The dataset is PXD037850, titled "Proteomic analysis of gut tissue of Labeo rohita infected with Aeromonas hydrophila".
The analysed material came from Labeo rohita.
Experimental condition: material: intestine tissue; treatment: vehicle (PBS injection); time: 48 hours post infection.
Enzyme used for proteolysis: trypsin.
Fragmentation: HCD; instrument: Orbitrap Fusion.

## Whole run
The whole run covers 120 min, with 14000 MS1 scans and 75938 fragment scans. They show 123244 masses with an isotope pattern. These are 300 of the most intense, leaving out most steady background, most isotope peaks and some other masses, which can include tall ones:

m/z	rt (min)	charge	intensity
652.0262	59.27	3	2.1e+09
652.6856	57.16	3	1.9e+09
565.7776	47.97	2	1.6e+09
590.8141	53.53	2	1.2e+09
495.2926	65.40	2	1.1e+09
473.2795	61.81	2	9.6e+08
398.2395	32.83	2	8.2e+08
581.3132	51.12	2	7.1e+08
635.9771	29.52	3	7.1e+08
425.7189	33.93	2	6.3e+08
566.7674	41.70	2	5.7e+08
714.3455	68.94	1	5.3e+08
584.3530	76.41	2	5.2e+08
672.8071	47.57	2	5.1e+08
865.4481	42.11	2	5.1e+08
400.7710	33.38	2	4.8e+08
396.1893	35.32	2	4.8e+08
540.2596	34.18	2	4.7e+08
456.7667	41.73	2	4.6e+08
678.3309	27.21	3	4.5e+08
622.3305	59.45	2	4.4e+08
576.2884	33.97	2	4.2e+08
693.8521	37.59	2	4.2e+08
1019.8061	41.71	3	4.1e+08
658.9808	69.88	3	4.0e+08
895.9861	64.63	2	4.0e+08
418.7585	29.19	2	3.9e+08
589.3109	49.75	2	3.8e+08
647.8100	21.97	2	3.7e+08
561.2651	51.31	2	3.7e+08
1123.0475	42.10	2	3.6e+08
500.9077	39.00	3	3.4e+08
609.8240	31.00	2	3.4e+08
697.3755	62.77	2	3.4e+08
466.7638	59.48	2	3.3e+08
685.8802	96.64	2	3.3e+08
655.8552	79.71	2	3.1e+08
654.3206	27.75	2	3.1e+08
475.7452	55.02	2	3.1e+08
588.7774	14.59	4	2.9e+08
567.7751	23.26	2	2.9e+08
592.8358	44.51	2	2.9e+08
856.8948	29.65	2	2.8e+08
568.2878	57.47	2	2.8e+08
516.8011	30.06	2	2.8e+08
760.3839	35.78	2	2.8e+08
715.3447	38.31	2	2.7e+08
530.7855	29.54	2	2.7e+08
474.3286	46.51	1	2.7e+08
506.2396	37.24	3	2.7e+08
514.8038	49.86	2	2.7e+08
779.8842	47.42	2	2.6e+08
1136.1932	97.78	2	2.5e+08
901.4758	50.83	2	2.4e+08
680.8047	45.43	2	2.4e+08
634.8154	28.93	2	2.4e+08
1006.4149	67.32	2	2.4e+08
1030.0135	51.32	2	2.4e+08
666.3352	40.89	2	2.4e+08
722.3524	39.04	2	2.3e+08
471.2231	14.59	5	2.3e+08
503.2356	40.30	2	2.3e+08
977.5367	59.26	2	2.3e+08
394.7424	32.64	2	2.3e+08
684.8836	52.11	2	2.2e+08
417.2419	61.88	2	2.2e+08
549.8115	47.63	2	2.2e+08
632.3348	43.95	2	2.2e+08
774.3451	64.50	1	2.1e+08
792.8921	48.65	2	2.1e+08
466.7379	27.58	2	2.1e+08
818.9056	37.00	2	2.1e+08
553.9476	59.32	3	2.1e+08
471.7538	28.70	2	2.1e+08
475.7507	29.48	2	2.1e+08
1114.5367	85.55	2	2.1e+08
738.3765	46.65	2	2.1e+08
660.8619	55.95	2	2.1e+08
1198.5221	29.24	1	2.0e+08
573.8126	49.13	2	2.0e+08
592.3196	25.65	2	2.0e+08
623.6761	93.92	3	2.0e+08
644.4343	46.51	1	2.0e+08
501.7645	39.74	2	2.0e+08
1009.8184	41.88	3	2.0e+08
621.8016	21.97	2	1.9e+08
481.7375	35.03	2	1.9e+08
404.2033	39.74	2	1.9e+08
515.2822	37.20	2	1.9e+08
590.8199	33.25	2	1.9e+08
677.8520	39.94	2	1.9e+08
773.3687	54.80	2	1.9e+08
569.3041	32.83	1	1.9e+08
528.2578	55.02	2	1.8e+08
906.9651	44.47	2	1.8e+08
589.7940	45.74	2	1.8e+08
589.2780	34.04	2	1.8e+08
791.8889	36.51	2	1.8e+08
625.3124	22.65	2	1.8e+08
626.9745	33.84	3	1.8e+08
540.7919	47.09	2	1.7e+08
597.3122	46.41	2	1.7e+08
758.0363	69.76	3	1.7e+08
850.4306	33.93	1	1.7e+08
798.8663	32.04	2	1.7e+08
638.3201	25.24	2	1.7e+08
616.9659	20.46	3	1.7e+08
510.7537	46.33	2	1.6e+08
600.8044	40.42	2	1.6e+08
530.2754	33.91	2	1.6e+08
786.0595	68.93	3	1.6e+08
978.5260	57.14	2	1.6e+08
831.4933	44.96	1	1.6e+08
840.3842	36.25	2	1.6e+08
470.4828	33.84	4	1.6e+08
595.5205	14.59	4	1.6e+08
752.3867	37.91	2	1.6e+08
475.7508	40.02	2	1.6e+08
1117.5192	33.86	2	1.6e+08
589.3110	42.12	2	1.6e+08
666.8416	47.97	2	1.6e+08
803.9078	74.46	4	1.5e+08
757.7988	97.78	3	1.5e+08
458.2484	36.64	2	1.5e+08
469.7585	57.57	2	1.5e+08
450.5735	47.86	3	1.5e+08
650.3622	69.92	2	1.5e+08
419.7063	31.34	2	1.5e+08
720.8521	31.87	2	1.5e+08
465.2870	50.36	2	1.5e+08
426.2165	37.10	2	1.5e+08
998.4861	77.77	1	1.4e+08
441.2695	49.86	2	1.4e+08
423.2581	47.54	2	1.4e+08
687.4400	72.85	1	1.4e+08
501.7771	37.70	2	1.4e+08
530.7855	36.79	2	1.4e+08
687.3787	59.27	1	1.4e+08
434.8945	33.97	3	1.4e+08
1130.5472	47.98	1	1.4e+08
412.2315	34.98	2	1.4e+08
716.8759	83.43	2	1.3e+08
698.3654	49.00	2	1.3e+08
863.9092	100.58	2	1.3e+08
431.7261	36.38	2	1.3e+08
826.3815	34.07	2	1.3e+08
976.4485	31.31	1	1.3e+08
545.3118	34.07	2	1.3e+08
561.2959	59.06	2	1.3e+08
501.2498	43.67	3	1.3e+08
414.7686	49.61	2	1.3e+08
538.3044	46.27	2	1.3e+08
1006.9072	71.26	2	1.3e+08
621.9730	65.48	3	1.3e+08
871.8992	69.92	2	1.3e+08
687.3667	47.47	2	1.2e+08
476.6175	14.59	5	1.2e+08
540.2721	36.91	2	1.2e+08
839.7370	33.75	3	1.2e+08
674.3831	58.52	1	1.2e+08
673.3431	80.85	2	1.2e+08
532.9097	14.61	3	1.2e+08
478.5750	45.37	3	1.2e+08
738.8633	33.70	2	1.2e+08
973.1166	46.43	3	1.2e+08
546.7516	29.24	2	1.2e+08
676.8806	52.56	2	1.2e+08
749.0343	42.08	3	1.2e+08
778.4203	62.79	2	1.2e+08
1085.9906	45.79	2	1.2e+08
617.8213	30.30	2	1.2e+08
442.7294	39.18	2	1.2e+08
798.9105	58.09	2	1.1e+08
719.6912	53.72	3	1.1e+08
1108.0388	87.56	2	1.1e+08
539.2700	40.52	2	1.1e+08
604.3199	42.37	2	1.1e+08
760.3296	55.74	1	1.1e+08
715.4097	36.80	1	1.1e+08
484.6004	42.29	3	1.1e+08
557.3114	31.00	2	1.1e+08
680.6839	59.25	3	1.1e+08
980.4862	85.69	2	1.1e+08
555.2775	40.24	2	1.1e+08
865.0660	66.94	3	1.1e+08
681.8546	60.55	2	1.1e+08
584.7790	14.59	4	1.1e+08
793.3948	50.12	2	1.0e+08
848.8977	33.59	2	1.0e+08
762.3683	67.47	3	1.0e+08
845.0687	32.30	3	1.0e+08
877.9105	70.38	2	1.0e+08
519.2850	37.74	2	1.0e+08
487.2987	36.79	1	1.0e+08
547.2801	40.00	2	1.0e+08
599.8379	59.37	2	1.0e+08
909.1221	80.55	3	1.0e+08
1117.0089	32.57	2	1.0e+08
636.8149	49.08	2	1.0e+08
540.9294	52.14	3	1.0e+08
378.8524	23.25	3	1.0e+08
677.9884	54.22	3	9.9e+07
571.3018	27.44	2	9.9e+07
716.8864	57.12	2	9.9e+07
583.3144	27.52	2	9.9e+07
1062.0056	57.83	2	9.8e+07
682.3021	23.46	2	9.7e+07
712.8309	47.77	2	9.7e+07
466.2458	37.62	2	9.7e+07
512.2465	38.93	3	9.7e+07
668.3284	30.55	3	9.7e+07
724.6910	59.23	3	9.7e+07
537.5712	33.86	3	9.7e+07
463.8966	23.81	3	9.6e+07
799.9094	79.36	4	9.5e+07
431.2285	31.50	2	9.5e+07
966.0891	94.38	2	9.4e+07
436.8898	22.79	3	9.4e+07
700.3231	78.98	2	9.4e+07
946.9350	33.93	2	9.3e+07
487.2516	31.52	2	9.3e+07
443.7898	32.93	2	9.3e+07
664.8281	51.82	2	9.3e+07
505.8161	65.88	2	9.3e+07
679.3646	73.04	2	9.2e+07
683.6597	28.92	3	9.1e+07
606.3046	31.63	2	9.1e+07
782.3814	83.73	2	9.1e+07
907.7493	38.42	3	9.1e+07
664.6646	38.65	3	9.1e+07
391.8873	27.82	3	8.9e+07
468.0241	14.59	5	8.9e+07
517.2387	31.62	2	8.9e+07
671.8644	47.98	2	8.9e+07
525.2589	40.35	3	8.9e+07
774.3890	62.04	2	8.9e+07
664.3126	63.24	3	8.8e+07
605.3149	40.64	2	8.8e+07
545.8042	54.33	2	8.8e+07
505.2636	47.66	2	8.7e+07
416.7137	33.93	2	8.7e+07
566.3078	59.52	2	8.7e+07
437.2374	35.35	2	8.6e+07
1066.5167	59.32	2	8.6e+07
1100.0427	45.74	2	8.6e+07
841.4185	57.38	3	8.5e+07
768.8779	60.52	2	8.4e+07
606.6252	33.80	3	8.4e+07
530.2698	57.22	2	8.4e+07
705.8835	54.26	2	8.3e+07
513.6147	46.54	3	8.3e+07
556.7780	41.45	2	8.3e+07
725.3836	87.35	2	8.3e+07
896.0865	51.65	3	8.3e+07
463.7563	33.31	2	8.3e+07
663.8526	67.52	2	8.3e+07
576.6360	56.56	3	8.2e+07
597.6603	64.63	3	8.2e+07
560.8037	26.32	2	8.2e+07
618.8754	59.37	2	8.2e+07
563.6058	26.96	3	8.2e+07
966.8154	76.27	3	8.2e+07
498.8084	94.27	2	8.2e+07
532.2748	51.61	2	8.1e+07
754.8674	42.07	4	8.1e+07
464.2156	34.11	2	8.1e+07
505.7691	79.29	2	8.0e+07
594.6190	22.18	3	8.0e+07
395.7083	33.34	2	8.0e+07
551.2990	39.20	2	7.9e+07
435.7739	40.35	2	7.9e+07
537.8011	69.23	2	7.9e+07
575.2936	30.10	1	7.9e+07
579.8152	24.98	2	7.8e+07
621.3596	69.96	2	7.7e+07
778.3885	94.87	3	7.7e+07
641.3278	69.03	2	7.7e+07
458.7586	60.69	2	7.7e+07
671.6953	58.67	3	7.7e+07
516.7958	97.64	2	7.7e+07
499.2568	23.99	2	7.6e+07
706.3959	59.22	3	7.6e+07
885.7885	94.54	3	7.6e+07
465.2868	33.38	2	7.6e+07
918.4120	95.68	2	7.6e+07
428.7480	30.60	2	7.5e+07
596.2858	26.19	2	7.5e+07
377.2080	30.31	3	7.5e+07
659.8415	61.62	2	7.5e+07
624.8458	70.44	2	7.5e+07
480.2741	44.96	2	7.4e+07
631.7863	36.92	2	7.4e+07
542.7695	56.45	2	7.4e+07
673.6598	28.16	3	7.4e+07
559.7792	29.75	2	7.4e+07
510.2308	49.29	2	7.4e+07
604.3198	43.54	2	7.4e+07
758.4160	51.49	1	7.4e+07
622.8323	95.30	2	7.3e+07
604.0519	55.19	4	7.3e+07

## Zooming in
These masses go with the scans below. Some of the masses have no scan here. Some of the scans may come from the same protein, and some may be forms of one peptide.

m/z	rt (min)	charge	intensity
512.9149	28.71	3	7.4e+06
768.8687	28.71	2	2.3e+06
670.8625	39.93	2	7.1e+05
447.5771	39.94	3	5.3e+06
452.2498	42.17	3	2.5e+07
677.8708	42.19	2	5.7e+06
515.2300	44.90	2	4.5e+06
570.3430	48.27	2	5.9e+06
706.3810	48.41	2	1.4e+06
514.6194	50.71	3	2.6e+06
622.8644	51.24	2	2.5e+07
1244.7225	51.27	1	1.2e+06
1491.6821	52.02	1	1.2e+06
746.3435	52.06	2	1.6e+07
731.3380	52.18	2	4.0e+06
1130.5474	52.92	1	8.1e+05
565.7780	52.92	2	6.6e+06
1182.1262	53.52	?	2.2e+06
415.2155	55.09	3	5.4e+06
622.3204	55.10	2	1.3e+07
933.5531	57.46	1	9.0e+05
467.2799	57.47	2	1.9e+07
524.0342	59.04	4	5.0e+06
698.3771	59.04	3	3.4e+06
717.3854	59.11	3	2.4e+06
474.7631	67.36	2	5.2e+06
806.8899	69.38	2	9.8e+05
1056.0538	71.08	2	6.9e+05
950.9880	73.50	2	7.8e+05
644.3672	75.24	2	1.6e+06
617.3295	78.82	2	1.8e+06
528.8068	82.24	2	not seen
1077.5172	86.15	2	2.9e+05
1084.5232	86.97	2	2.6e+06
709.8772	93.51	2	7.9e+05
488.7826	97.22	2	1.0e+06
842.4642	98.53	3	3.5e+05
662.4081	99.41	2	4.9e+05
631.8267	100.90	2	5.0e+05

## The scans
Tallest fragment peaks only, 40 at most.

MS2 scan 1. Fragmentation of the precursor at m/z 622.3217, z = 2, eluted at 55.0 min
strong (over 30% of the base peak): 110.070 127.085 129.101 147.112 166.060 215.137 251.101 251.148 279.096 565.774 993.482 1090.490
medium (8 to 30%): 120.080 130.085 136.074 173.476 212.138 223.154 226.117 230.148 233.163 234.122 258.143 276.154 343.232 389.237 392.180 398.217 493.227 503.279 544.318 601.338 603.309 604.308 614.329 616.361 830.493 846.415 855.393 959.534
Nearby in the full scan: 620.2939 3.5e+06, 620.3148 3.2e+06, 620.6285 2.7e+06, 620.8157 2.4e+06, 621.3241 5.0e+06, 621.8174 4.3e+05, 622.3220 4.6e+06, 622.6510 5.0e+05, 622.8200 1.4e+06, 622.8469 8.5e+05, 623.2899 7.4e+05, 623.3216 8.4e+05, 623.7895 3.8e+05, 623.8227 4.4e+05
What each peak is:
147.112  y1 +K
276.154  y2 +E
389.237  y3 +L
503.279  y4 +N
616.361  y5 +I
846.415  y7 +DD
993.482  y8 +F
565.774  y9++ +H
251.148  b2 +IH
398.217  b3 +F
855.393  b7
129.101  y1-H2O
130.085  y1-NH3
258.143  y2-H2O
223.154  a2
110.070  immonium H
120.080  immonium F
Suggested sequence: IHFDDINLEK
Probability correct: 99%
From: Retinol dehydrogenase 11 (H4Q32_001591, A0ABQ8MIH1)

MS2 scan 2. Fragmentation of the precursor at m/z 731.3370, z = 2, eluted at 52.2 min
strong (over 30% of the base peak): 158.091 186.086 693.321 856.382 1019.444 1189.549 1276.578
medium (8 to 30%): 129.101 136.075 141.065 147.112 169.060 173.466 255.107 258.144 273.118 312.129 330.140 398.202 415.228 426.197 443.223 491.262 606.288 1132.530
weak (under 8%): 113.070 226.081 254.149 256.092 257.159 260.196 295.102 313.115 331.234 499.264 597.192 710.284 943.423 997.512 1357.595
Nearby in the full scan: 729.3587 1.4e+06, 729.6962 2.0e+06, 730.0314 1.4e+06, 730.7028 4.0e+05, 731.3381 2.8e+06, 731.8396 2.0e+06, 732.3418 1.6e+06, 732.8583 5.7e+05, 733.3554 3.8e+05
What each peak is:
147.112  y1 +K
260.196  y2 +L
331.234  y3 +A
491.262  y4 +C(cam)
693.321  y6 +SD
1019.444  y8 +YY
1132.530  y9 +L
1189.549  y10 +G
1276.578  y11 +S
186.086  b2 +NA
273.118  b3 +S
330.140  b4 +G
443.223  b5 +L
606.288  b6 +Y
856.382  b8 +YS
129.101  y1-H2O
169.060  b2-NH3
255.107  b3-H2O
256.092  b3-NH3
312.129  b4-H2O
313.115  b4-NH3
426.197  b5-NH3
158.091  a2
415.228  a5
258.144  SGL internal
136.075  immonium Y
Suggested sequence: NASGLYYSDC(cam)ALK
Probability correct: 99%
From: Retinol dehydrogenase 11 (H4Q32_001591, A0ABQ8MIH1)

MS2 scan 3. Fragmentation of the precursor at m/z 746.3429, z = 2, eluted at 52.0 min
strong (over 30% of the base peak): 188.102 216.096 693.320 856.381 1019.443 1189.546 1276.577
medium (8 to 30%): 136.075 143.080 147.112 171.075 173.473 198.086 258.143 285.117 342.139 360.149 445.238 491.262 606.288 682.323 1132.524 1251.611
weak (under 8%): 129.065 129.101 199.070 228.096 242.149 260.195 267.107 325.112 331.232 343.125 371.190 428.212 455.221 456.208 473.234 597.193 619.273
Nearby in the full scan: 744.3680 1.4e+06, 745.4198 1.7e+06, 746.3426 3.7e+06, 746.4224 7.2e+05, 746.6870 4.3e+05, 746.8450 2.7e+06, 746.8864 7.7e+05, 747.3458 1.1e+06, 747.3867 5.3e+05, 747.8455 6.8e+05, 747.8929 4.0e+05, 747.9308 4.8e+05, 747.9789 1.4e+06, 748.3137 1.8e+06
What each peak is:
147.112  y1 +K
260.195  y2 +L
331.232  y3 +A
491.262  y4 +C(cam)
606.288  y5 +D
693.320  y6 +S
856.381  y7 +Y
1019.443  y8 +Y
1132.524  y9 +L
1189.546  y10 +G
1276.577  y11 +S
216.096  b2 +NT
360.149  b4 +SG
473.234  b5 +L
129.101  y1-H2O
198.086  b2-H2O
199.070  b2-NH3
285.117  b3-H2O
342.139  b4-H2O
343.125  b4-NH3
455.221  b5-H2O
456.208  b5-NH3
619.273  b6-NH3
188.102  a2
445.238  a5
258.143  SGL internal
136.075  immonium Y
Suggested sequence: NTSGLYYSDC(cam)ALK
Probability correct: 99%
From: Retinol dehydrogenase 11 (H4Q32_001591, A0ABQ8MIH1)

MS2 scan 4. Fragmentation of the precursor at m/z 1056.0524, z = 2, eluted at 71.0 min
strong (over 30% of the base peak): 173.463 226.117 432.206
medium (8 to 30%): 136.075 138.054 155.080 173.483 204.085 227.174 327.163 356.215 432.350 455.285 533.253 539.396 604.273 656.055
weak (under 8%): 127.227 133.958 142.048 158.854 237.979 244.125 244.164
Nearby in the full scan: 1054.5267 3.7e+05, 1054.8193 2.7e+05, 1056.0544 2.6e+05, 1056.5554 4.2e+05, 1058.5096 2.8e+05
What each peak is:
432.206  y5
533.253  y6 +T
227.174  b2 +II
356.215  b3 +E
455.285  b4 +V
226.117  PGA internal
327.163  TPGA internal
Suggested sequence: IIEVAPQVATQNVNTTPGATS
Probability correct: 90%
From: Selenide, water dikinase 1 (H4Q32_013648, A0ABQ8LRY9)

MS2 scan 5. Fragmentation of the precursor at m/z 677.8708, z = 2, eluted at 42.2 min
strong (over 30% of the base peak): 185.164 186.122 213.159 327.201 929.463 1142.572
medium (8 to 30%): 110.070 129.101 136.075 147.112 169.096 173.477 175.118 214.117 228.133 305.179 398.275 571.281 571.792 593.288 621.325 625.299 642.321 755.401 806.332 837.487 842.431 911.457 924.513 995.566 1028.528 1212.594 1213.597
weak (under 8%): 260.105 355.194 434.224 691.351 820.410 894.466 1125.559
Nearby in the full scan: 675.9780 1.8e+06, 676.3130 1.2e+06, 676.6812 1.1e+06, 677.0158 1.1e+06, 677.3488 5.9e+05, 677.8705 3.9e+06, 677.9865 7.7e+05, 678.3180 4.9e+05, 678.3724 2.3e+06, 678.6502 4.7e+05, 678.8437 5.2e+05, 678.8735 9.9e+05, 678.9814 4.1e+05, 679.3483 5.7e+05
What each peak is:
147.112  y1 +K
305.179  y3 +TG
434.224  y4 +E
571.281  y5 +H
642.321  y6 +A
755.401  y7 +L
842.431  y8 +S
929.463  y9 +S
1028.528  y10 +V
1142.572  y11 +N
571.792  y11++
621.325  y12++ +V
213.159  b2 +IV
327.201  b3 +N
129.101  y1-H2O
186.122  y2-H2O
911.457  y9-H2O
185.164  a2
214.117  VN internal
110.070  immonium H
Suggested sequence: IVNVSSLAHETGK
Probability correct: 99%
From: Retinol dehydrogenase 11 (H4Q32_001591, A0ABQ8MIH1)

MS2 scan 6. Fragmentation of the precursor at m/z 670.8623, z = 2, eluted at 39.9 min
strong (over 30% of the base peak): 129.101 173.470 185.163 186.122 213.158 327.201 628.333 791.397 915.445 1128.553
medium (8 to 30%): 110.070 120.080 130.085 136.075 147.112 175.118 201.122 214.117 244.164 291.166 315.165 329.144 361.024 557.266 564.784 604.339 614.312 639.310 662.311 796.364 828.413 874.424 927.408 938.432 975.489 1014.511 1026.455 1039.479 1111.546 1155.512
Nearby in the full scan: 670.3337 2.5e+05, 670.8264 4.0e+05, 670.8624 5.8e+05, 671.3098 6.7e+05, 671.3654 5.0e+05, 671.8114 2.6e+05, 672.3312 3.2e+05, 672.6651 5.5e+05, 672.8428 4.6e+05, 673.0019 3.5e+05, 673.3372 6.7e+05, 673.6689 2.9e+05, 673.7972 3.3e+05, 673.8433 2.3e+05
What each peak is:
147.112  y1 +K
291.166  y3 +SG
557.266  y5 +HE
828.413  y8 +SLA
915.445  y9 +S
1014.511  y10 +V
1128.553  y11 +N
564.784  y11++
614.312  y12++ +V
213.158  b2 +IV
327.201  b3 +N
129.101  y1-H2O
130.085  y1-NH3
186.122  y2-H2O
185.163  a2
201.122  SL internal
214.117  VN internal
110.070  immonium H
Suggested sequence: IVNVSSLAHESGK
Probability correct: 99%
From: a variant or close relative of Retinol dehydrogenase 11 (H4Q32_001591, A0ABQ8MIH1)

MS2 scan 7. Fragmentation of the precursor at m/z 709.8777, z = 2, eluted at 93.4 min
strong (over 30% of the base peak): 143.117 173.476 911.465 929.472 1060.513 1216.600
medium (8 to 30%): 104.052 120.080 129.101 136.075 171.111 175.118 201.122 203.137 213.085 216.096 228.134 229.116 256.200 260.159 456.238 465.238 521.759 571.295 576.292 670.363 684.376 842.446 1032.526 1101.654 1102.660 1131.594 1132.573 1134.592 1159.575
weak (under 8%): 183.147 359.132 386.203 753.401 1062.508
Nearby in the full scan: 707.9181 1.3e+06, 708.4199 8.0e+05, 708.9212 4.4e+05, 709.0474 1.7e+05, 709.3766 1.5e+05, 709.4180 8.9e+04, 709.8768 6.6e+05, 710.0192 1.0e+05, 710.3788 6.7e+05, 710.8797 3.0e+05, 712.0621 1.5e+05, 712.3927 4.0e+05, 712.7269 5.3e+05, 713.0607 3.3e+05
What each peak is:
203.137  y2 +LA
260.159  y3 +G
571.295  b4
684.376  b5 +L
386.203  b6++ +S
842.446  b7 +A
929.472  b8 +S
465.238  b8++
1060.513  b9 +M
1159.575  b10 +V
1216.600  b11 +G
753.401  b6-H2O
911.465  b8-H2O
456.238  b8-H2O++
521.759  b9-H2O++
1032.526  a9
1131.594  a10
143.117  GL-CO internal
171.111  GL internal
201.122  LS internal
229.116  DL internal
104.052  immonium M
Suggested sequence: RLWDLSASMVGLA
Probability correct: 99%
From: Retinol dehydrogenase 11 (H4Q32_001591, A0ABQ8MIH1)

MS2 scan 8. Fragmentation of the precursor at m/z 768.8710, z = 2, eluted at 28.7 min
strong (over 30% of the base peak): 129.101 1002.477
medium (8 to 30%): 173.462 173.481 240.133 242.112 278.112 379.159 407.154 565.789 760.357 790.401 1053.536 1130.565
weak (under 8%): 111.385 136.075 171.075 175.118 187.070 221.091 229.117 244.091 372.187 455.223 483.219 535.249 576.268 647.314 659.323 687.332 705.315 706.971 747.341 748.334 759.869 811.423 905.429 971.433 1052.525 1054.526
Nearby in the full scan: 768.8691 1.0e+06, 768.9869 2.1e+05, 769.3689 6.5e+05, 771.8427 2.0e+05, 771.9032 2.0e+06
What each peak is:
175.118  y1 +R
576.268  y5
790.401  y7 +TL
905.429  y8 +D
1002.477  y9 +P
1130.565  y10 +K
565.789  y10++
687.332  y13++ +GGE
221.091  b2 +YG
278.112  b3 +G
407.154  b4 +E
535.249  b5 +K
379.159  a4
759.869  precursor-H2O++
760.357  precursor-NH3++
187.070  GE internal
244.091  EN internal
372.187  GGEK internal
136.075  immonium Y
Suggested sequence: YGGEKPDTLGENTR
Probability correct: 99%
From: glucuronosyltransferase (ROHU_019039, A0A498NCL0)

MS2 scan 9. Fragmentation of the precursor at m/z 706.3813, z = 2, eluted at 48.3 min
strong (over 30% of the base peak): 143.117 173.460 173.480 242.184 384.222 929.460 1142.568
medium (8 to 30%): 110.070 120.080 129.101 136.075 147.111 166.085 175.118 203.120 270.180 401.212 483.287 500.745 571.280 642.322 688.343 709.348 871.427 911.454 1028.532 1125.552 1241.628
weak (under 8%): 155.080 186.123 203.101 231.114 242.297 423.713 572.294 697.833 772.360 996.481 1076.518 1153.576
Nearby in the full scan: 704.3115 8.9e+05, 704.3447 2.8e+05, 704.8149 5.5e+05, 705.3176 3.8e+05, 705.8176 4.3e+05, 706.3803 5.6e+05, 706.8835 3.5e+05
Against scan 5, this peptide measures about 57.02 Da heavier. Shared peaks include scan 5's y1, y5, y6, y9, y10 and y11. Shifted by that mass: that scan's b2 to 270.180, b3 to 384.222.
What each peak is:
147.111  y1 +K
571.280  y5
642.322  y6 +A
929.460  y9 +SSL
1028.532  y10 +V
1142.568  y11 +N
1241.628  y12 +V
270.180  b2 +(cam)-IV
384.222  b3 +N
483.287  b4 +V
129.101  y1-H2O
186.123  y2-H2O
911.454  y9-H2O
1125.552  y11-NH3
143.117  a1
242.184  a2
110.070  immonium H
Suggested sequence: (cam)-IVNVSSLAHETGK
Probability correct: 70%
From: Retinol dehydrogenase 11 (H4Q32_001591, A0ABQ8MIH1), if the peptide is right

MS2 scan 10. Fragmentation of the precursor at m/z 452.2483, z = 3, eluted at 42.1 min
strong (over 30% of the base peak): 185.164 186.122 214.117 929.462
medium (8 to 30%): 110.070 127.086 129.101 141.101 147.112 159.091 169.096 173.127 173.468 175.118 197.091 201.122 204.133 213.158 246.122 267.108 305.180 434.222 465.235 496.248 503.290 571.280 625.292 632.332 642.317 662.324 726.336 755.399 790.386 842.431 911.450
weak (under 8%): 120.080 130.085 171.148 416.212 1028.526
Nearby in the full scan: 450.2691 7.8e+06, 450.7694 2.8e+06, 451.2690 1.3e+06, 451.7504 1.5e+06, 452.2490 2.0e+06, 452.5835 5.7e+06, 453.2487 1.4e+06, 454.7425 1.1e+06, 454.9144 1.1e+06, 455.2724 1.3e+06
Same neutral mass as scan 5, in a different charge state and at about the same time. The peaks in common include scan 5's y3, y4, y5, y6, y7, y8, y9 and y10.
What each peak is:
147.112  y1 +K
204.133  y2 +G
305.180  y3 +T
434.222  y4 +E
571.280  y5 +H
642.317  y6 +A
755.399  y7 +L
842.431  y8 +S
929.462  y9 +S
465.235  y9++
1028.526  y10 +V
213.158  b2 +IV
129.101  y1-H2O
130.085  y1-NH3
186.122  y2-H2O
416.212  y4-H2O
625.292  y6-NH3
911.450  y9-H2O
185.164  a2
173.127  SL-CO internal
201.122  SL internal
214.117  VN internal
267.108  HE internal
110.070  immonium H
Suggested sequence: IVNVSSLAHETGK
Probability correct: 99%
From: Retinol dehydrogenase 11 (H4Q32_001591, A0ABQ8MIH1)

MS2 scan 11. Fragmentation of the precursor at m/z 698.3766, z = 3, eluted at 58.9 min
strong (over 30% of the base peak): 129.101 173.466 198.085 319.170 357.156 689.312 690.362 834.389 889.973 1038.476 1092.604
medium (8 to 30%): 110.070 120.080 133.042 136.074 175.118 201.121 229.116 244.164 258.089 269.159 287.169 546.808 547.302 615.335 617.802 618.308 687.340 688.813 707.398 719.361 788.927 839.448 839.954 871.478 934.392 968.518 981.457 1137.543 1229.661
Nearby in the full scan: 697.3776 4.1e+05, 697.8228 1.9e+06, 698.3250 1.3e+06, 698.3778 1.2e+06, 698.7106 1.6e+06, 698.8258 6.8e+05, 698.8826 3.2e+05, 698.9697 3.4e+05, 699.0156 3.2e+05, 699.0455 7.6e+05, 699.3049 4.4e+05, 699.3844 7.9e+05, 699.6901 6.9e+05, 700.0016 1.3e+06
What each peak is:
175.118  y1 +R
1092.604  y10
546.808  y10++
1229.661  y11 +H
615.335  y11++
707.398  y13++ +AL
788.927  y14++ +Y
839.448  y15++ +T
889.973  y16++ +T
198.085  b3-H2O
110.070  immonium H
136.074  immonium Y
839.954  y15++ isotope
Suggested sequence: GTGVTTYALHPGLIHTELGR
Probability correct: 90%
From: Retinol dehydrogenase 11 (H4Q32_001591, A0ABQ8MIH1)
Likely co-fragmented peptide: C(cam)PVGFDTALDGSR (2+), giving b2 258.089, y3 319.170, b3 357.156, y7 719.361, y8 834.389, y9 981.457, y10 1038.476, y11 1137.543

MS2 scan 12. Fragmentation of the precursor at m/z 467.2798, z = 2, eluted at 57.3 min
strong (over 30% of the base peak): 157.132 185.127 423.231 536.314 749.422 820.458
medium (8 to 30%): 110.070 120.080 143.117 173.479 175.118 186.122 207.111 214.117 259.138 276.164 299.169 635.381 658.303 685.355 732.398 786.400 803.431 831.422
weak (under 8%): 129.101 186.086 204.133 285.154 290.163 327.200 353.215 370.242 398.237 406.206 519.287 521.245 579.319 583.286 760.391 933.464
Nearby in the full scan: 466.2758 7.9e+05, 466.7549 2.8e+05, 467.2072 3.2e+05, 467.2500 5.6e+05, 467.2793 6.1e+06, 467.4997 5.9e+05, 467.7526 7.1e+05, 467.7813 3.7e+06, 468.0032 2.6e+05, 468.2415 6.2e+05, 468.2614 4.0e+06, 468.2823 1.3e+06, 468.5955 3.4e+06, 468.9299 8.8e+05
What each peak is:
175.118  y1 +R
276.164  y2 +T
423.231  y3 +F
536.314  y4 +L
635.381  y5 +V
749.422  y6 +N
820.458  y7 +A
185.127  b2 +LA
299.169  b3 +N
398.237  b4 +V
259.138  y2-NH3
406.206  y3-NH3
519.287  y4-NH3
732.398  y6-NH3
803.431  y7-NH3
157.132  a2
370.242  a4
186.086  AN internal
186.122  NV-CO internal
214.117  NV internal
285.154  ANV internal
327.200  NVL internal
120.080  immonium F
Suggested sequence: LANVLFTR
Probability correct: 99%
From: Retinol dehydrogenase 11 (H4Q32_001591, A0ABQ8MIH1)

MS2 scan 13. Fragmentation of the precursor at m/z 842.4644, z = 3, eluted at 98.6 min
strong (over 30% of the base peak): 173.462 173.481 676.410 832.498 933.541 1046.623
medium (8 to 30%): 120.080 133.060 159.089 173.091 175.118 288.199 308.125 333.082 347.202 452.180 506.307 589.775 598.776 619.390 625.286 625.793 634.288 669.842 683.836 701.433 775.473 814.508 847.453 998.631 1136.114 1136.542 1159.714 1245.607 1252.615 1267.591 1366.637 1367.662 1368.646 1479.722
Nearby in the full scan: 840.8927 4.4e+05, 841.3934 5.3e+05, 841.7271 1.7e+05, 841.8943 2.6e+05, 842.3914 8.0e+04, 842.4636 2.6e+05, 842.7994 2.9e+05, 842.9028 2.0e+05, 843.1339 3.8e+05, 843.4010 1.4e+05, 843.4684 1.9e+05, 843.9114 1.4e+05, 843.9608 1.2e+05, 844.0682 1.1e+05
What each peak is:
175.118  y1 +R
288.199  y2 +L
506.307  y4 +FA
619.390  y5 +L
676.410  y6 +G
775.473  y7 +V
832.498  y8 +G
933.541  y9 +T
1046.623  y10 +L
1159.714  y11 +L
598.776  b11++
1267.591  b12 +A
634.288  b12++
1366.637  b13 +V
683.836  b13++
1479.722  b14 +L
847.453  b16++ +LT
589.775  b11-H2O++
625.286  b12-H2O++
173.091  TA internal
120.080  immonium F
Suggested sequence: EFVEEHPAGVTAVLLTGVGLFALR
Probability correct: 99%
From: Retinol dehydrogenase 11 (H4Q32_001591, A0ABQ8MIH1)

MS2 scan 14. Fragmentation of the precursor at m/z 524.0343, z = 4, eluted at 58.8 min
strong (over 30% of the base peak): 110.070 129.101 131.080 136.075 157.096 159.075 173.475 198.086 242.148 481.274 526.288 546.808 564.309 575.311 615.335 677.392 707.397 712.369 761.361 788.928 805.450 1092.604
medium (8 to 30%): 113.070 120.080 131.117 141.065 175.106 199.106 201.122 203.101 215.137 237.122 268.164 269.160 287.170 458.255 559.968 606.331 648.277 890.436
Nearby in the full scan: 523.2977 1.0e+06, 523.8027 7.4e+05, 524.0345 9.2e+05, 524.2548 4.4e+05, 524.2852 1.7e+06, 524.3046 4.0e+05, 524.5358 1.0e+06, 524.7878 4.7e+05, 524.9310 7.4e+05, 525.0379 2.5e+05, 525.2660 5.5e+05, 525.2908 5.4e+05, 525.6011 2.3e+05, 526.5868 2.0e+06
Same neutral mass as scan 11, in a different charge state and at about the same time. The peaks in common include that scan's y10, y10++, y11++, y13++ and y14++.
What each peak is:
575.311  y5
712.369  y6 +H
1092.604  y10
546.808  y10++
615.335  y11++ +H
707.397  y13++ +AL
788.928  y14++ +Y
526.288  y14+++
559.968  y15+++ +T
159.075  b2 +GT
606.331  y11-H2O++
141.065  b2-H2O
198.086  b3-H2O
131.080  a2
129.101  GV-CO internal
157.096  GV internal
175.106  TT-CO internal
201.122  VT internal
203.101  TT internal
268.164  PGL internal
110.070  immonium H
136.075  immonium Y
Suggested sequence: GTGVTTYALHPGLIHTELGR
Probability correct: 90%
From: Retinol dehydrogenase 11 (H4Q32_001591, A0ABQ8MIH1)

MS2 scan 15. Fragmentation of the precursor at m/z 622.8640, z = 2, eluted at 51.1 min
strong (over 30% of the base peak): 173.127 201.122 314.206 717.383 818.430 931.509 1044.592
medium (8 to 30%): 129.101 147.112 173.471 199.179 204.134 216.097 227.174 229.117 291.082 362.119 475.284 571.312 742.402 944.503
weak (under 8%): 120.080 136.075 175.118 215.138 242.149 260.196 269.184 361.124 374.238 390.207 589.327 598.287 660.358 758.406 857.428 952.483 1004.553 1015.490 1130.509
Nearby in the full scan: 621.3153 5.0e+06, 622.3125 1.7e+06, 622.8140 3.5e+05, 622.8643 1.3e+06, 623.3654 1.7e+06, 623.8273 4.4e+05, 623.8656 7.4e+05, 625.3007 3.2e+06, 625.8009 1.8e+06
What each peak is:
147.112  y1 +K
204.134  y2 +G
374.238  y4 +GI
475.284  y5 +T
589.327  y6 +N
660.358  y7 +A
717.383  y8 +G
818.430  y9 +T
931.509  y10 +I
1044.592  y11 +L
201.122  b2 +TV
314.206  b3 +L
129.101  y1-H2O
571.312  y6-H2O
173.127  a2
199.179  LI-CO internal
215.138  IT internal
216.097  NT internal
227.174  LI internal
Suggested sequence: TVLITGANTGIGK
Probability correct: 85%
Alternatives: TVIITGANTGIGK - 15%
I/L variants: identical fragment masses.
From: Retinol dehydrogenase 11 (H4Q32_001591, A0ABQ8MIH1)

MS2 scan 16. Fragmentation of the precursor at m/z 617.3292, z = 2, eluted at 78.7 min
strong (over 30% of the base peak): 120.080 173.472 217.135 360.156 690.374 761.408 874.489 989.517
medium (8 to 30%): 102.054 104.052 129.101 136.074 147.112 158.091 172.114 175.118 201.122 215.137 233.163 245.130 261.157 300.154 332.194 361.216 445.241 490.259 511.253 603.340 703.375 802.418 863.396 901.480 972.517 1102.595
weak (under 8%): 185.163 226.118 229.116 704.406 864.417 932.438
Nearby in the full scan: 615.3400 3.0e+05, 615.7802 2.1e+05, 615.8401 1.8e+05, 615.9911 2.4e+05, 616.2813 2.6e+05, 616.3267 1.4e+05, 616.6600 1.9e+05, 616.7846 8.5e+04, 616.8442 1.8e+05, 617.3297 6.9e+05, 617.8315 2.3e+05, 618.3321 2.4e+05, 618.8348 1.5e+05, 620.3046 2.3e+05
What each peak is:
175.118  y1 +R
361.216  y3 +SV
490.259  y4 +E
603.340  y5 +L
690.374  y6 +S
761.408  y7 +A
874.489  y8 +L
989.517  y9 +D
1102.595  y10 +L
245.130  b2 +ML
360.156  b3 +D
158.091  y1-NH3
217.135  a2
201.122  SL internal
229.116  LD internal
300.154  DLA internal
102.054  immonium E
104.052  immonium M
Suggested sequence: MLDLASLESVR
Probability correct: 99%
From: Retinol dehydrogenase 11 (H4Q32_001591, A0ABQ8MIH1)

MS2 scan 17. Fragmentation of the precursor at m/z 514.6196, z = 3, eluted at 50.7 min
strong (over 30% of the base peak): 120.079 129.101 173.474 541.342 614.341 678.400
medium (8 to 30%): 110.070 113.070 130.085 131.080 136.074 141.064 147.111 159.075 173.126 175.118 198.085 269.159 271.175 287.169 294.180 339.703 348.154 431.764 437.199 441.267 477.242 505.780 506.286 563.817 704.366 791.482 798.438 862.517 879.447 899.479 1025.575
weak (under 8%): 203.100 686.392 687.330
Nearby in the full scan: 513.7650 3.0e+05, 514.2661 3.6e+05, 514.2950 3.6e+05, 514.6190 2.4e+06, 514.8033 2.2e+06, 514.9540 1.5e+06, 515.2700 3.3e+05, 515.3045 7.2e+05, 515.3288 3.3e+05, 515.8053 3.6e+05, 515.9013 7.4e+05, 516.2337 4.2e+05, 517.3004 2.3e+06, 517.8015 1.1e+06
What each peak is:
175.118  y1 +R
541.342  y5
271.175  y5++
678.400  y6 +H
339.703  y6++
791.482  y7 +L
862.517  y8 +A
431.764  y8++
1025.575  y9 +Y
563.817  y10++ +T
614.341  y11++ +T
159.075  b2 +GT
141.064  b2-H2O
198.085  b3-H2O
131.080  a2
203.100  TT internal
437.199  TTYA internal
110.070  immonium H
136.074  immonium Y
Suggested sequence: GTGVTTYALHPGVIR
Probability correct: 99%
From: Retinol dehydrogenase 11 (H4Q32_001591, A0ABQ8MIH1)

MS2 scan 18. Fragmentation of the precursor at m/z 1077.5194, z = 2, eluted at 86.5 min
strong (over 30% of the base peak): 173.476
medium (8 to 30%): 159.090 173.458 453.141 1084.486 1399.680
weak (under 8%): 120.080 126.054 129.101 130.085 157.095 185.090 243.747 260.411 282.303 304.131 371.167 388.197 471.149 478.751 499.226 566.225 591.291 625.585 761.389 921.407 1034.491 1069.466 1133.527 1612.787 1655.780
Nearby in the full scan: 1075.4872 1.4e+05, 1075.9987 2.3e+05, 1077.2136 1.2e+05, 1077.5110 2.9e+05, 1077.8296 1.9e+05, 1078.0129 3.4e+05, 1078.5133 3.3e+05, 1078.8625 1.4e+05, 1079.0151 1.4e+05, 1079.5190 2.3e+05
What each peak is:
591.291  y5
761.389  y7 +AV
1084.486  y9 +YC(cam)
1655.780  y15
185.090  b2 +SP
371.167  b3 +W
499.226  b4 +Q
129.101  y1-H2O
130.085  y1-NH3
157.095  a2
159.090  immonium W
Suggested sequence: SPWQGAQTTIYC(cam)AVDESLK
Probability correct: 90%
From: Retinol dehydrogenase 11 (H4Q32_001591, A0ABQ8MIH1)

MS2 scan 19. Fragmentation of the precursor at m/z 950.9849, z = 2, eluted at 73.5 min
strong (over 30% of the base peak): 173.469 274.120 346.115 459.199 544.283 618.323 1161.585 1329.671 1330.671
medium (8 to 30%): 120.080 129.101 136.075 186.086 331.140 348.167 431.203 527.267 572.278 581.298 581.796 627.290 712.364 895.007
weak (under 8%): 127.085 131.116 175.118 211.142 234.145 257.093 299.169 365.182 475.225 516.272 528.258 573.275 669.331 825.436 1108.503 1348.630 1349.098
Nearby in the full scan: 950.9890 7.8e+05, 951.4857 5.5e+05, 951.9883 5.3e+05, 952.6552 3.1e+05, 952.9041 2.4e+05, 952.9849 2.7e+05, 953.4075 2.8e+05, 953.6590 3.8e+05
What each peak is:
234.145  y2 +SK
365.182  y3 +M
618.323  y6 +PGV
1161.585  y11
581.298  y11++
1329.671  y13 +PA
274.120  b2 +LC(cam)
331.140  b3 +G
459.199  b4 +Q
572.278  b5 +I
669.331  b6 +P
129.101  y1-H2O
431.203  a4
544.283  a5
186.086  GQ internal
211.142  IP internal
299.169  GQI internal
346.115  C(cam)GQ internal
136.075  immonium Y
581.796  y11++ isotope
1330.671  y13 isotope
Suggested sequence: LC(cam)GQIPAPPSYVPGVMSK
Probability correct: 50%
Alternatives: LC(cam)GQLPAPPSYVPGVMSK - 50%
I/L variants: identical fragment masses.
From: glucuronosyltransferase (ROHU_019039, A0A498NCL0)

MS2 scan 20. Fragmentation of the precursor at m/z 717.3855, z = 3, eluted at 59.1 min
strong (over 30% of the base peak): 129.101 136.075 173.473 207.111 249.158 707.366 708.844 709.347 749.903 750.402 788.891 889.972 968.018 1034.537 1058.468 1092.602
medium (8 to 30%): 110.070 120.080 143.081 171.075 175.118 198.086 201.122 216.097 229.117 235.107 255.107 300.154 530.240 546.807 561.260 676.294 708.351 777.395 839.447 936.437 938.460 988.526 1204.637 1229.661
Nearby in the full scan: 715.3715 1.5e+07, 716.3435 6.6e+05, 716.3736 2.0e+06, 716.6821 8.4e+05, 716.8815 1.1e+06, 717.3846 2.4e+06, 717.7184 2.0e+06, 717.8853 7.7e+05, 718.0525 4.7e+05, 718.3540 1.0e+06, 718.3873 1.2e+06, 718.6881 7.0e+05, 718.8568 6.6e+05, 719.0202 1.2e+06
What each peak is:
175.118  y1 +R
1092.602  y10
546.807  y10++
1229.661  y11 +H
839.447  y15++
889.972  y16++ +T
968.018  y18++ +GV
216.097  b2 +(cam)-GT
198.086  b2-H2O
255.107  b3-H2O
300.154  ELG internal
110.070  immonium H
136.075  immonium Y
Suggested sequence: (cam)-GTGVTTYALHPGLIHTELGR
Probability correct: 35%
From: Retinol dehydrogenase 11 (H4Q32_001591, A0ABQ8MIH1), if the peptide is right

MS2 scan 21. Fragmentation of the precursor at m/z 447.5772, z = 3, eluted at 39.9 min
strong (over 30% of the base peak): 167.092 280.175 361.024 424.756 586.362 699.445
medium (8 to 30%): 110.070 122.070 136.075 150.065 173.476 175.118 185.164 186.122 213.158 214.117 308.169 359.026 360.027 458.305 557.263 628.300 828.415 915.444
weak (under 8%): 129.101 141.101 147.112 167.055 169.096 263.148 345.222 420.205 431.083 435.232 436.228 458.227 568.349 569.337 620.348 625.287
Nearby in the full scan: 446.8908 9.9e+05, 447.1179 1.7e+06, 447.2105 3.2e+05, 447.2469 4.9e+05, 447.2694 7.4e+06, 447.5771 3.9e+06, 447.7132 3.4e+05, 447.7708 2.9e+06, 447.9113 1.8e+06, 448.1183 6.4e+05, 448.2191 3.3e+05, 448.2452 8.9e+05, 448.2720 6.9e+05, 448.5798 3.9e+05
Same neutral mass as scan 6, at another charge and at about the same time. The peaks in common include scan 6's b2, y1, y5, y8 and y9.
What each peak is:
147.112  y1 +K
420.205  y4 +ESG
557.263  y5 +H
628.300  y6 +A
828.415  y8 +SL
915.444  y9 +S
458.227  y9++
213.158  b2 +IV
129.101  y1-H2O
186.122  y2-H2O
185.164  a2
110.070  immonium H
Suggested sequence: IVNVSSLAHESGK
Probability correct: 99%
From: a variant or close relative of Retinol dehydrogenase 11 (H4Q32_001591, A0ABQ8MIH1)

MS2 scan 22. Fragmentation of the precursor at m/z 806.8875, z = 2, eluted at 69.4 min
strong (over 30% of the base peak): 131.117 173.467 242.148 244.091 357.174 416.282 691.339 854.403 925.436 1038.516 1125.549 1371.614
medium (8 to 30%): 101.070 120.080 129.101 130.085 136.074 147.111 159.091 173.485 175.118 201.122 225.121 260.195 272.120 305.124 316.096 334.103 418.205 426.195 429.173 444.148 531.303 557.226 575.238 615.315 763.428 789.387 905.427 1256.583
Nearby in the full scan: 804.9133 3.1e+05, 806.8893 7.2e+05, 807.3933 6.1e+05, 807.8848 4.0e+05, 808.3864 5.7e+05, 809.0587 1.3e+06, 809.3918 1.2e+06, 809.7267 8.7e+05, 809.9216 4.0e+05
What each peak is:
147.111  y1 +K
260.195  y2 +L
416.282  y4 +GV
531.303  y5 +D
691.339  y6 +C(cam)
854.403  y7 +Y
925.436  y8 +A
1038.516  y9 +I
1125.549  y10 +S
1256.583  y11 +M
1371.614  y12 +D
242.148  b2 +LQ
357.174  b3 +D
575.238  b5 +MS
129.101  y1-H2O
130.085  y1-NH3
225.121  b2-NH3
201.122  SI internal
244.091  QD internal
272.120  DGV internal
316.096  DMS-H2O internal
334.103  DMS internal
101.070  immonium Q
136.074  immonium Y
Suggested sequence: LQDMSIAYC(cam)DGVLK
Probability correct: 99%
From: glucuronosyltransferase (ROHU_019039, A0A498NCL0)

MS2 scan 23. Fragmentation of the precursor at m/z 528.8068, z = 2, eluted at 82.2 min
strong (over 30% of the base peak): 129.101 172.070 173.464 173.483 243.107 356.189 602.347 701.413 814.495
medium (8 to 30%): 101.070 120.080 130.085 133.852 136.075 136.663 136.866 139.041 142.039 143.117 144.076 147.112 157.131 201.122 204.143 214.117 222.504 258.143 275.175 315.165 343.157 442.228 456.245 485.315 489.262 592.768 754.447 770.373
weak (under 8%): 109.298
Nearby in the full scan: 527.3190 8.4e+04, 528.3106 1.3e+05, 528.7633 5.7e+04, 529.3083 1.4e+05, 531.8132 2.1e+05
What each peak is:
147.112  y1 +K
489.262  y4 +DNI
602.347  y5 +I
701.413  y6 +V
814.495  y7 +L
172.070  b2 +(carb)-GA
243.107  b3 +A
356.189  b4 +L
129.101  y1-H2O
130.085  y1-NH3
144.076  a2
343.157  IDN internal
442.228  VIDN internal
456.245  IDNI internal
Suggested sequence: (carb)-GAALVIDNIK
Probability correct: 85%
From: glucuronosyltransferase (ROHU_019039, A0A498NCL0)

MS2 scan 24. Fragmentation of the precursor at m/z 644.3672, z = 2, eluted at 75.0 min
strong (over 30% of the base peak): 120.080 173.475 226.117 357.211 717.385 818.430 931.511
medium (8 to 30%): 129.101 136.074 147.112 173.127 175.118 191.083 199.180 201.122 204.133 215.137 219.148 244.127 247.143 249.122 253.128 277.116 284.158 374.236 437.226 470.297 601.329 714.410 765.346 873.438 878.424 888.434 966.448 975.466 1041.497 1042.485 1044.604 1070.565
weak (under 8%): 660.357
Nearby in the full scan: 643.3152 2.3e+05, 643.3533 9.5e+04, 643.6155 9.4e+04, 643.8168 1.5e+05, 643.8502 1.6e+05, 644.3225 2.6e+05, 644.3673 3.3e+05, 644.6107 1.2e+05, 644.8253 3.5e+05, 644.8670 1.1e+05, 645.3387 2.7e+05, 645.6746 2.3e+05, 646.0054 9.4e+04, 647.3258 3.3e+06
Against scan 15, the neutral mass is about 43.01 Da heavier. The peaks in common include scan 15's y1, y2, y4, y7, y8, y9, y10 and y11. Moved by the same mass: that scan's b2 to 244.127, b3 to 357.211.
What each peak is:
147.112  y1 +K
204.133  y2 +G
374.236  y4 +GI
660.357  y7 +ANT
717.385  y8 +G
818.430  y9 +T
931.511  y10 +I
1044.604  y11 +L
244.127  b2 +(carb)-TV
357.211  b3 +L
470.297  b4 +I
129.101  y1-H2O
226.117  b2-H2O
215.137  IT internal
Suggested sequence: (carb)-TVLITGANTGIGK
Probability correct: 75%
Alternatives: (carb)-TVIITGANTGIGK - 10%
I/L variants: identical fragment masses.
From: Retinol dehydrogenase 11 (H4Q32_001591, A0ABQ8MIH1)

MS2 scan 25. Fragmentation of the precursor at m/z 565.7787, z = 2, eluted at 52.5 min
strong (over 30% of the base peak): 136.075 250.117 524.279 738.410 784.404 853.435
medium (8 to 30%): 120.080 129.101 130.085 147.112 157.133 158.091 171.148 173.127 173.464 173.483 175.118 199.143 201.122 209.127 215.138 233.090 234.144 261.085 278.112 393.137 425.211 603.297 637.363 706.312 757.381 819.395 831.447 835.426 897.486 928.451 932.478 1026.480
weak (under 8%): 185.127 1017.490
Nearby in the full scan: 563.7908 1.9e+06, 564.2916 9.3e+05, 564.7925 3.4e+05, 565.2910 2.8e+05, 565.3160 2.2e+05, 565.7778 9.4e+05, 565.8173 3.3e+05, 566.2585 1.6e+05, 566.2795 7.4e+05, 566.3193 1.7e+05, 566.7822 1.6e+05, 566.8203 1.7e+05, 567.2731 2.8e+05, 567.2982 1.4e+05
What each peak is:
175.118  y1 +R
425.211  y3 +SY
524.279  y4 +V
637.363  y5 +L
738.410  y6 +T
853.435  y7 +D
278.112  b2 +NY
393.137  b3 +D
158.091  y1-NH3
835.426  y7-H2O
261.085  b2-NH3
250.117  a2
215.138  TL internal
136.075  immonium Y
Suggested sequence: NYDTLVSYR
Probability correct: 99%
From: Retinol dehydrogenase 11 (H4Q32_001591, A0ABQ8MIH1)

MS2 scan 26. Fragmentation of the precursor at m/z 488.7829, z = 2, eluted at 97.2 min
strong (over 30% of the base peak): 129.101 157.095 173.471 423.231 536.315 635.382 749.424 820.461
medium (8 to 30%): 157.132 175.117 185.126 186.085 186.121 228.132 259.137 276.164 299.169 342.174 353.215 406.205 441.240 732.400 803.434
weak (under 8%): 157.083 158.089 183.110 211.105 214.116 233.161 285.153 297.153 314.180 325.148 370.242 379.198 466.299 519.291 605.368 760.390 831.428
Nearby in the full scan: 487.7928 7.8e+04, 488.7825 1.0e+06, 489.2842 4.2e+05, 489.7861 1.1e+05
Against scan 12, this peptide measures about 43.01 Da heavier. The peaks in common include that scan's y1, y2, y3, y4, y5, y6 and y7. Shifted by that mass: scan 12's b2 to 228.132, b3 to 342.174, b4 to 441.240.
What each peak is:
175.117  y1 +R
276.164  y2 +T
423.231  y3 +F
536.315  y4 +L
635.382  y5 +V
749.424  y6 +N
820.461  y7 +A
157.095  b1 +(carb)-L
228.132  b2 +A
342.174  b3 +N
441.240  b4 +V
158.089  y1-NH3
259.137  y2-NH3
406.205  y3-NH3
519.291  y4-NH3
732.400  y6-NH3
803.434  y7-NH3
325.148  b3-NH3
129.101  a1
314.180  a3
186.085  AN internal
186.121  NV-CO internal
214.116  NV internal
285.153  ANV internal
Suggested sequence: (carb)-LANVLFTR
Probability correct: 85%
From: Retinol dehydrogenase 11 (H4Q32_001591, A0ABQ8MIH1)

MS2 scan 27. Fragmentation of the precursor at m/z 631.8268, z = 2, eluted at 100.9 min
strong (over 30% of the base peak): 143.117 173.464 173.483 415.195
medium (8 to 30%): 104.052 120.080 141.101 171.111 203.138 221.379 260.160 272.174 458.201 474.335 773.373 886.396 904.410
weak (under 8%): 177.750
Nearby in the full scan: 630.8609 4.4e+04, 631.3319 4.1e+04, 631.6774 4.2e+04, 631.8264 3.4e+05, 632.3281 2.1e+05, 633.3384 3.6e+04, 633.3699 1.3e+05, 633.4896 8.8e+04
Against scan 7, the neutral mass is about 156.10 Da lighter. Shared peaks include that scan's y2 and y3. Moved by the same mass: scan 7's b4 to 415.195 (b3 here), b8 to 773.373 (b7 here), b9 to 904.410 (b8 here).
What each peak is:
203.138  y2 +LA
260.160  y3 +G
415.195  b3 +LWD
773.373  b7
904.410  b8 +M
886.396  b8-H2O
272.174  a2
104.052  immonium M
Suggested sequence: LWDLSASMVGLA
Probability correct: 90%
From: Retinol dehydrogenase 11 (H4Q32_001591, A0ABQ8MIH1)

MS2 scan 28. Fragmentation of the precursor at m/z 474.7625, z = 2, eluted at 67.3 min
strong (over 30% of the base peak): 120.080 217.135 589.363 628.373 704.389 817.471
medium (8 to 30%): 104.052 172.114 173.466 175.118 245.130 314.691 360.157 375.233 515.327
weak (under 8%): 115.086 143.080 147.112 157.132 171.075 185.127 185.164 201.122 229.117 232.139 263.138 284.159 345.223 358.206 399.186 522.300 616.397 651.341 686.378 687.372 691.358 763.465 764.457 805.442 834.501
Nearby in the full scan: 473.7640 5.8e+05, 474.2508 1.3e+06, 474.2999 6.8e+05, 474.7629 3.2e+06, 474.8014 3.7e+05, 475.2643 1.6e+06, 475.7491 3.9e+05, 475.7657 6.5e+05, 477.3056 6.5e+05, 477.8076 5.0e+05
What each peak is:
175.118  y1 +R
375.233  y3 +SL
589.363  y5 +LT
704.389  y6 +D
817.471  y7 +L
245.130  b2 +ML
360.157  b3 +D
358.206  y3-NH3
686.378  y6-H2O
217.135  a2
201.122  SL internal
229.117  LD internal
104.052  immonium M
Suggested sequence: MLDLTSLR
Probability correct: 99%
From: Retinol dehydrogenase 11 (H4Q32_001591, A0ABQ8MIH1)

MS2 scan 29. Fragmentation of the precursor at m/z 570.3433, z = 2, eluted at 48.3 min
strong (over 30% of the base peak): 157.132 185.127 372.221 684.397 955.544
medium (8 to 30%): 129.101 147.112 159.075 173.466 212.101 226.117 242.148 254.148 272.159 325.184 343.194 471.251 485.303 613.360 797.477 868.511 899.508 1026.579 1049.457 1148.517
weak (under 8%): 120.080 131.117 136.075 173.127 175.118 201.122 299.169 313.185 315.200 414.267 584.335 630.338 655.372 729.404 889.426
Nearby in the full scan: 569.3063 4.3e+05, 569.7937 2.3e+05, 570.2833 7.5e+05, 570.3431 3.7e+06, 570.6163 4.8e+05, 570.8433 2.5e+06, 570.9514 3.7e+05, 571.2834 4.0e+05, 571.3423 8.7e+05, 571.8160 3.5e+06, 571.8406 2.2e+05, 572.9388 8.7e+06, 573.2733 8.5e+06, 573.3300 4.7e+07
What each peak is:
147.112  y1 +K
372.221  y3 +PQ
485.303  y4 +I
613.360  y5 +Q
684.397  y6 +A
797.477  y7 +L
868.511  y8 +A
955.544  y9 +S
1026.579  y10 +A
185.127  b2 +IA
272.159  b3 +S
343.194  b4 +A
655.372  b7 +LAQ
129.101  y1-H2O
254.148  b3-H2O
325.184  b4-H2O
157.132  a2
315.200  a4
159.075  AS internal
226.117  PQ internal
242.148  QI internal
313.185  LAQ internal
Suggested sequence: IASALAQIPQK
Probability correct: 99%
From: glucuronosyltransferase (ROHU_019039, A0A498NCL0)

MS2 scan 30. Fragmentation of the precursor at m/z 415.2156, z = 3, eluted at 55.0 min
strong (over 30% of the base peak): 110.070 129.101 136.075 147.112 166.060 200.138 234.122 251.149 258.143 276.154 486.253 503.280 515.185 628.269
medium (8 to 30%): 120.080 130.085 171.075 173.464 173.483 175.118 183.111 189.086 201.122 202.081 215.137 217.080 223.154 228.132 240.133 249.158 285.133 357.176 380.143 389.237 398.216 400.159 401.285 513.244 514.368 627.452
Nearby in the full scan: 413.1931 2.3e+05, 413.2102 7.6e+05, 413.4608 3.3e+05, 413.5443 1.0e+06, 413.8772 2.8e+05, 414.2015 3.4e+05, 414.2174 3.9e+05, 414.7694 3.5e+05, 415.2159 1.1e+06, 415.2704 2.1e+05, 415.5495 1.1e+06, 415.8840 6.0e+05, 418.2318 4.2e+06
The same neutral mass as scan 1, at another charge and at about the same time. The peaks in common include scan 1's b2, b3, y1, y2, y3 and y4.
What each peak is:
147.112  y1 +K
276.154  y2 +E
389.237  y3 +L
503.280  y4 +N
251.149  b2 +IH
398.216  b3 +F
513.244  b4 +D
628.269  b5 +D
129.101  y1-H2O
130.085  y1-NH3
258.143  y2-H2O
486.253  y4-NH3
223.154  a2
200.138  IN-CO internal
228.132  IN internal
285.133  HF internal
357.176  NLE internal
400.159  HFD internal
515.185  HFDD internal
110.070  immonium H
120.080  immonium F
Suggested sequence: IHFDDINLEK
Probability correct: 99%
From: Retinol dehydrogenase 11 (H4Q32_001591, A0ABQ8MIH1)

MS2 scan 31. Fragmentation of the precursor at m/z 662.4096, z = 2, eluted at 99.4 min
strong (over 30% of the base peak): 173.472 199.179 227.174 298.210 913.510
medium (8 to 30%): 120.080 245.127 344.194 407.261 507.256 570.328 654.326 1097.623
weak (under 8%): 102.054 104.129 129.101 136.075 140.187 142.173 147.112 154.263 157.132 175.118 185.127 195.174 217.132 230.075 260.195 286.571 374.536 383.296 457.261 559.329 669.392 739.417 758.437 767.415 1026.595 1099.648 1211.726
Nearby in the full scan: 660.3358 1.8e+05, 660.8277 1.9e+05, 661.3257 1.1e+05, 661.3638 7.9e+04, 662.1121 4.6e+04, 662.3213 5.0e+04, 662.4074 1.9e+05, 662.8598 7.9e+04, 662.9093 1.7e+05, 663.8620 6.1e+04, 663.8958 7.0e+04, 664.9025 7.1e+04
What each peak is:
147.112  y1 +K
260.195  y2 +L
407.261  y3 +F
570.328  y4 +Y
669.392  y5 +V
913.510  y7 +PF
457.261  y7++
1026.595  y8 +I
1097.623  y9 +A
227.174  b2 +IL
298.210  b3 +A
129.101  y1-H2O
199.179  a2
157.132  LA-CO internal
185.127  LA internal
217.132  PF-CO internal
245.127  PF internal
344.194  PFV internal
507.256  PFVY internal
654.326  PFVYF internal
120.080  immonium F
136.075  immonium Y
Suggested sequence: ILAIPFVYFLK
Probability correct: 99%
From: Retinol dehydrogenase 11 (H4Q32_001591, A0ABQ8MIH1)

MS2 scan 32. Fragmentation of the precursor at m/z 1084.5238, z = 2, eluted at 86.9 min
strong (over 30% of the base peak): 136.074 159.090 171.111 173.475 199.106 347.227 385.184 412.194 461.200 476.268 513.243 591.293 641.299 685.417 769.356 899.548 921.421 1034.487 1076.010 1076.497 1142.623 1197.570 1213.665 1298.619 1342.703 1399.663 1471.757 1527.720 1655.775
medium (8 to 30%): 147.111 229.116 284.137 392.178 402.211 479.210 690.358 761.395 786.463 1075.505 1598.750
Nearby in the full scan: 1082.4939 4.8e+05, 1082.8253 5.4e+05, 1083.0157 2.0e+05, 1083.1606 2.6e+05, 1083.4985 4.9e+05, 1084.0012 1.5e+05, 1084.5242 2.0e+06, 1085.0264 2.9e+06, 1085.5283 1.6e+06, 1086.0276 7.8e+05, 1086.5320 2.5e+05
What each peak is:
147.111  y1 +K
347.227  y3 +SL
476.268  y4 +E
591.293  y5 +D
690.358  y6 +V
761.395  y7 +A
921.421  y8 +C(cam)
1197.570  y10 +IY
1298.619  y11 +T
1399.663  y12 +T
1527.720  y13 +Q
1598.750  y14 +A
1655.775  y15 +G
199.106  b2 +TP
385.184  b3 +W
513.243  b4 +Q
641.299  b6 +GA
769.356  b7 +Q
171.111  a2
1075.505  precursor-H2O++
284.137  PW internal
412.194  PWQ internal
136.074  immonium Y
159.090  immonium W
1076.010  precursor-H2O++ isotope
Suggested sequence: TPWQGAQTTIYC(cam)AVDESLK
Probability correct: 99%
From: Retinol dehydrogenase 11 (H4Q32_001591, A0ABQ8MIH1)

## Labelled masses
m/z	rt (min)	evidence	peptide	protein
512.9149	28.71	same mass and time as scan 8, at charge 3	YGGEKPDTLGENTR	glucuronosyltransferase (A0A498NCL0)
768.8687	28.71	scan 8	YGGEKPDTLGENTR	glucuronosyltransferase (A0A498NCL0)
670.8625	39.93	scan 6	IVNVSSLAHESGK	a variant or close relative of Retinol dehydrogenase 11 (A0ABQ8MIH1)
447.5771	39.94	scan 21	IVNVSSLAHESGK	a variant or close relative of Retinol dehydrogenase 11 (A0ABQ8MIH1)
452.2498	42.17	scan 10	IVNVSSLAHETGK	Retinol dehydrogenase 11 (A0ABQ8MIH1)
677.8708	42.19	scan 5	IVNVSSLAHETGK	Retinol dehydrogenase 11 (A0ABQ8MIH1)
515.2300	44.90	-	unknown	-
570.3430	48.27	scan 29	IASALAQIPQK	glucuronosyltransferase (A0A498NCL0)
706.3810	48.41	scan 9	(cam)-IVNVSSLAHETGK (uncertain)	Retinol dehydrogenase 11 (A0ABQ8MIH1), if the peptide is right
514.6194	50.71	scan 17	GTGVTTYALHPGVIR	Retinol dehydrogenase 11 (A0ABQ8MIH1)
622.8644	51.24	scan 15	TVLITGANTGIGK	Retinol dehydrogenase 11 (A0ABQ8MIH1)
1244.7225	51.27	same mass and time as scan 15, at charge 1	TVLITGANTGIGK	Retinol dehydrogenase 11 (A0ABQ8MIH1)
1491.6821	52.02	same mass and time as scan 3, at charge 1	NTSGLYYSDC(cam)ALK	Retinol dehydrogenase 11 (A0ABQ8MIH1)
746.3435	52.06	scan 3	NTSGLYYSDC(cam)ALK	Retinol dehydrogenase 11 (A0ABQ8MIH1)
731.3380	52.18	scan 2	NASGLYYSDC(cam)ALK	Retinol dehydrogenase 11 (A0ABQ8MIH1)
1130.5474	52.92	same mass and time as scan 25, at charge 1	NYDTLVSYR	Retinol dehydrogenase 11 (A0ABQ8MIH1)
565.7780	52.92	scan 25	NYDTLVSYR	Retinol dehydrogenase 11 (A0ABQ8MIH1)
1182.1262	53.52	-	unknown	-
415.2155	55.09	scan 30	IHFDDINLEK	Retinol dehydrogenase 11 (A0ABQ8MIH1)
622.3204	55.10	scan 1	IHFDDINLEK	Retinol dehydrogenase 11 (A0ABQ8MIH1)
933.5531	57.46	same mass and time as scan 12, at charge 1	LANVLFTR	Retinol dehydrogenase 11 (A0ABQ8MIH1)
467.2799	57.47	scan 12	LANVLFTR	Retinol dehydrogenase 11 (A0ABQ8MIH1)
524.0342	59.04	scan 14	GTGVTTYALHPGLIHTELGR	Retinol dehydrogenase 11 (A0ABQ8MIH1)
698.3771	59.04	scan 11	GTGVTTYALHPGLIHTELGR	Retinol dehydrogenase 11 (A0ABQ8MIH1)
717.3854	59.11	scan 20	(cam)-GTGVTTYALHPGLIHTELGR (only a guess)	Retinol dehydrogenase 11 (A0ABQ8MIH1), if the peptide is right
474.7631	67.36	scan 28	MLDLTSLR	Retinol dehydrogenase 11 (A0ABQ8MIH1)
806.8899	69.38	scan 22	LQDMSIAYC(cam)DGVLK	glucuronosyltransferase (A0A498NCL0)
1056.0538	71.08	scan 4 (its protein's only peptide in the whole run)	IIEVAPQVATQNVNTTPGATS	Selenide, water dikinase 1 (A0ABQ8LRY9) (rests on one peptide)
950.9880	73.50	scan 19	LC(cam)GQIPAPPSYVPGVMSK (I or L uncertain)	glucuronosyltransferase (A0A498NCL0)
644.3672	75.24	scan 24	(carb)-TVLITGANTGIGK (I or L uncertain)	Retinol dehydrogenase 11 (A0ABQ8MIH1)
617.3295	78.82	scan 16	MLDLASLESVR	Retinol dehydrogenase 11 (A0ABQ8MIH1)
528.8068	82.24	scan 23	(carb)-GAALVIDNIK	glucuronosyltransferase (A0A498NCL0)
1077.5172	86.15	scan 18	SPWQGAQTTIYC(cam)AVDESLK	Retinol dehydrogenase 11 (A0ABQ8MIH1)
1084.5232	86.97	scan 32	TPWQGAQTTIYC(cam)AVDESLK	Retinol dehydrogenase 11 (A0ABQ8MIH1)
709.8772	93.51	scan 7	RLWDLSASMVGLA	Retinol dehydrogenase 11 (A0ABQ8MIH1)
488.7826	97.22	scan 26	(carb)-LANVLFTR	Retinol dehydrogenase 11 (A0ABQ8MIH1)
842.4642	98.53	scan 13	EFVEEHPAGVTAVLLTGVGLFALR	Retinol dehydrogenase 11 (A0ABQ8MIH1)
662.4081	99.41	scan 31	ILAIPFVYFLK	Retinol dehydrogenase 11 (A0ABQ8MIH1)
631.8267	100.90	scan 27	LWDLSASMVGLA	Retinol dehydrogenase 11 (A0ABQ8MIH1)

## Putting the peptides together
- Scans 1, 2, 3, 5, 6, 7, 10, 11, 12, 13, 14, 15, 16, 17, 18, 21, 24, 25, 26, 27, 28, 30, 31 and 32: 18 peptides of Retinol dehydrogenase 11 (H4Q32_001591, A0ABQ8MIH1) or of its close relatives. Scans 9 and 20 may belong here too.
- Scans 8, 19, 22, 23 and 29: 5 peptides of glucuronosyltransferase (ROHU_019039, A0A498NCL0). These scans cover residues 116-129, 180-197, 320-330, 335-348 and 406-415 of its 641 residues.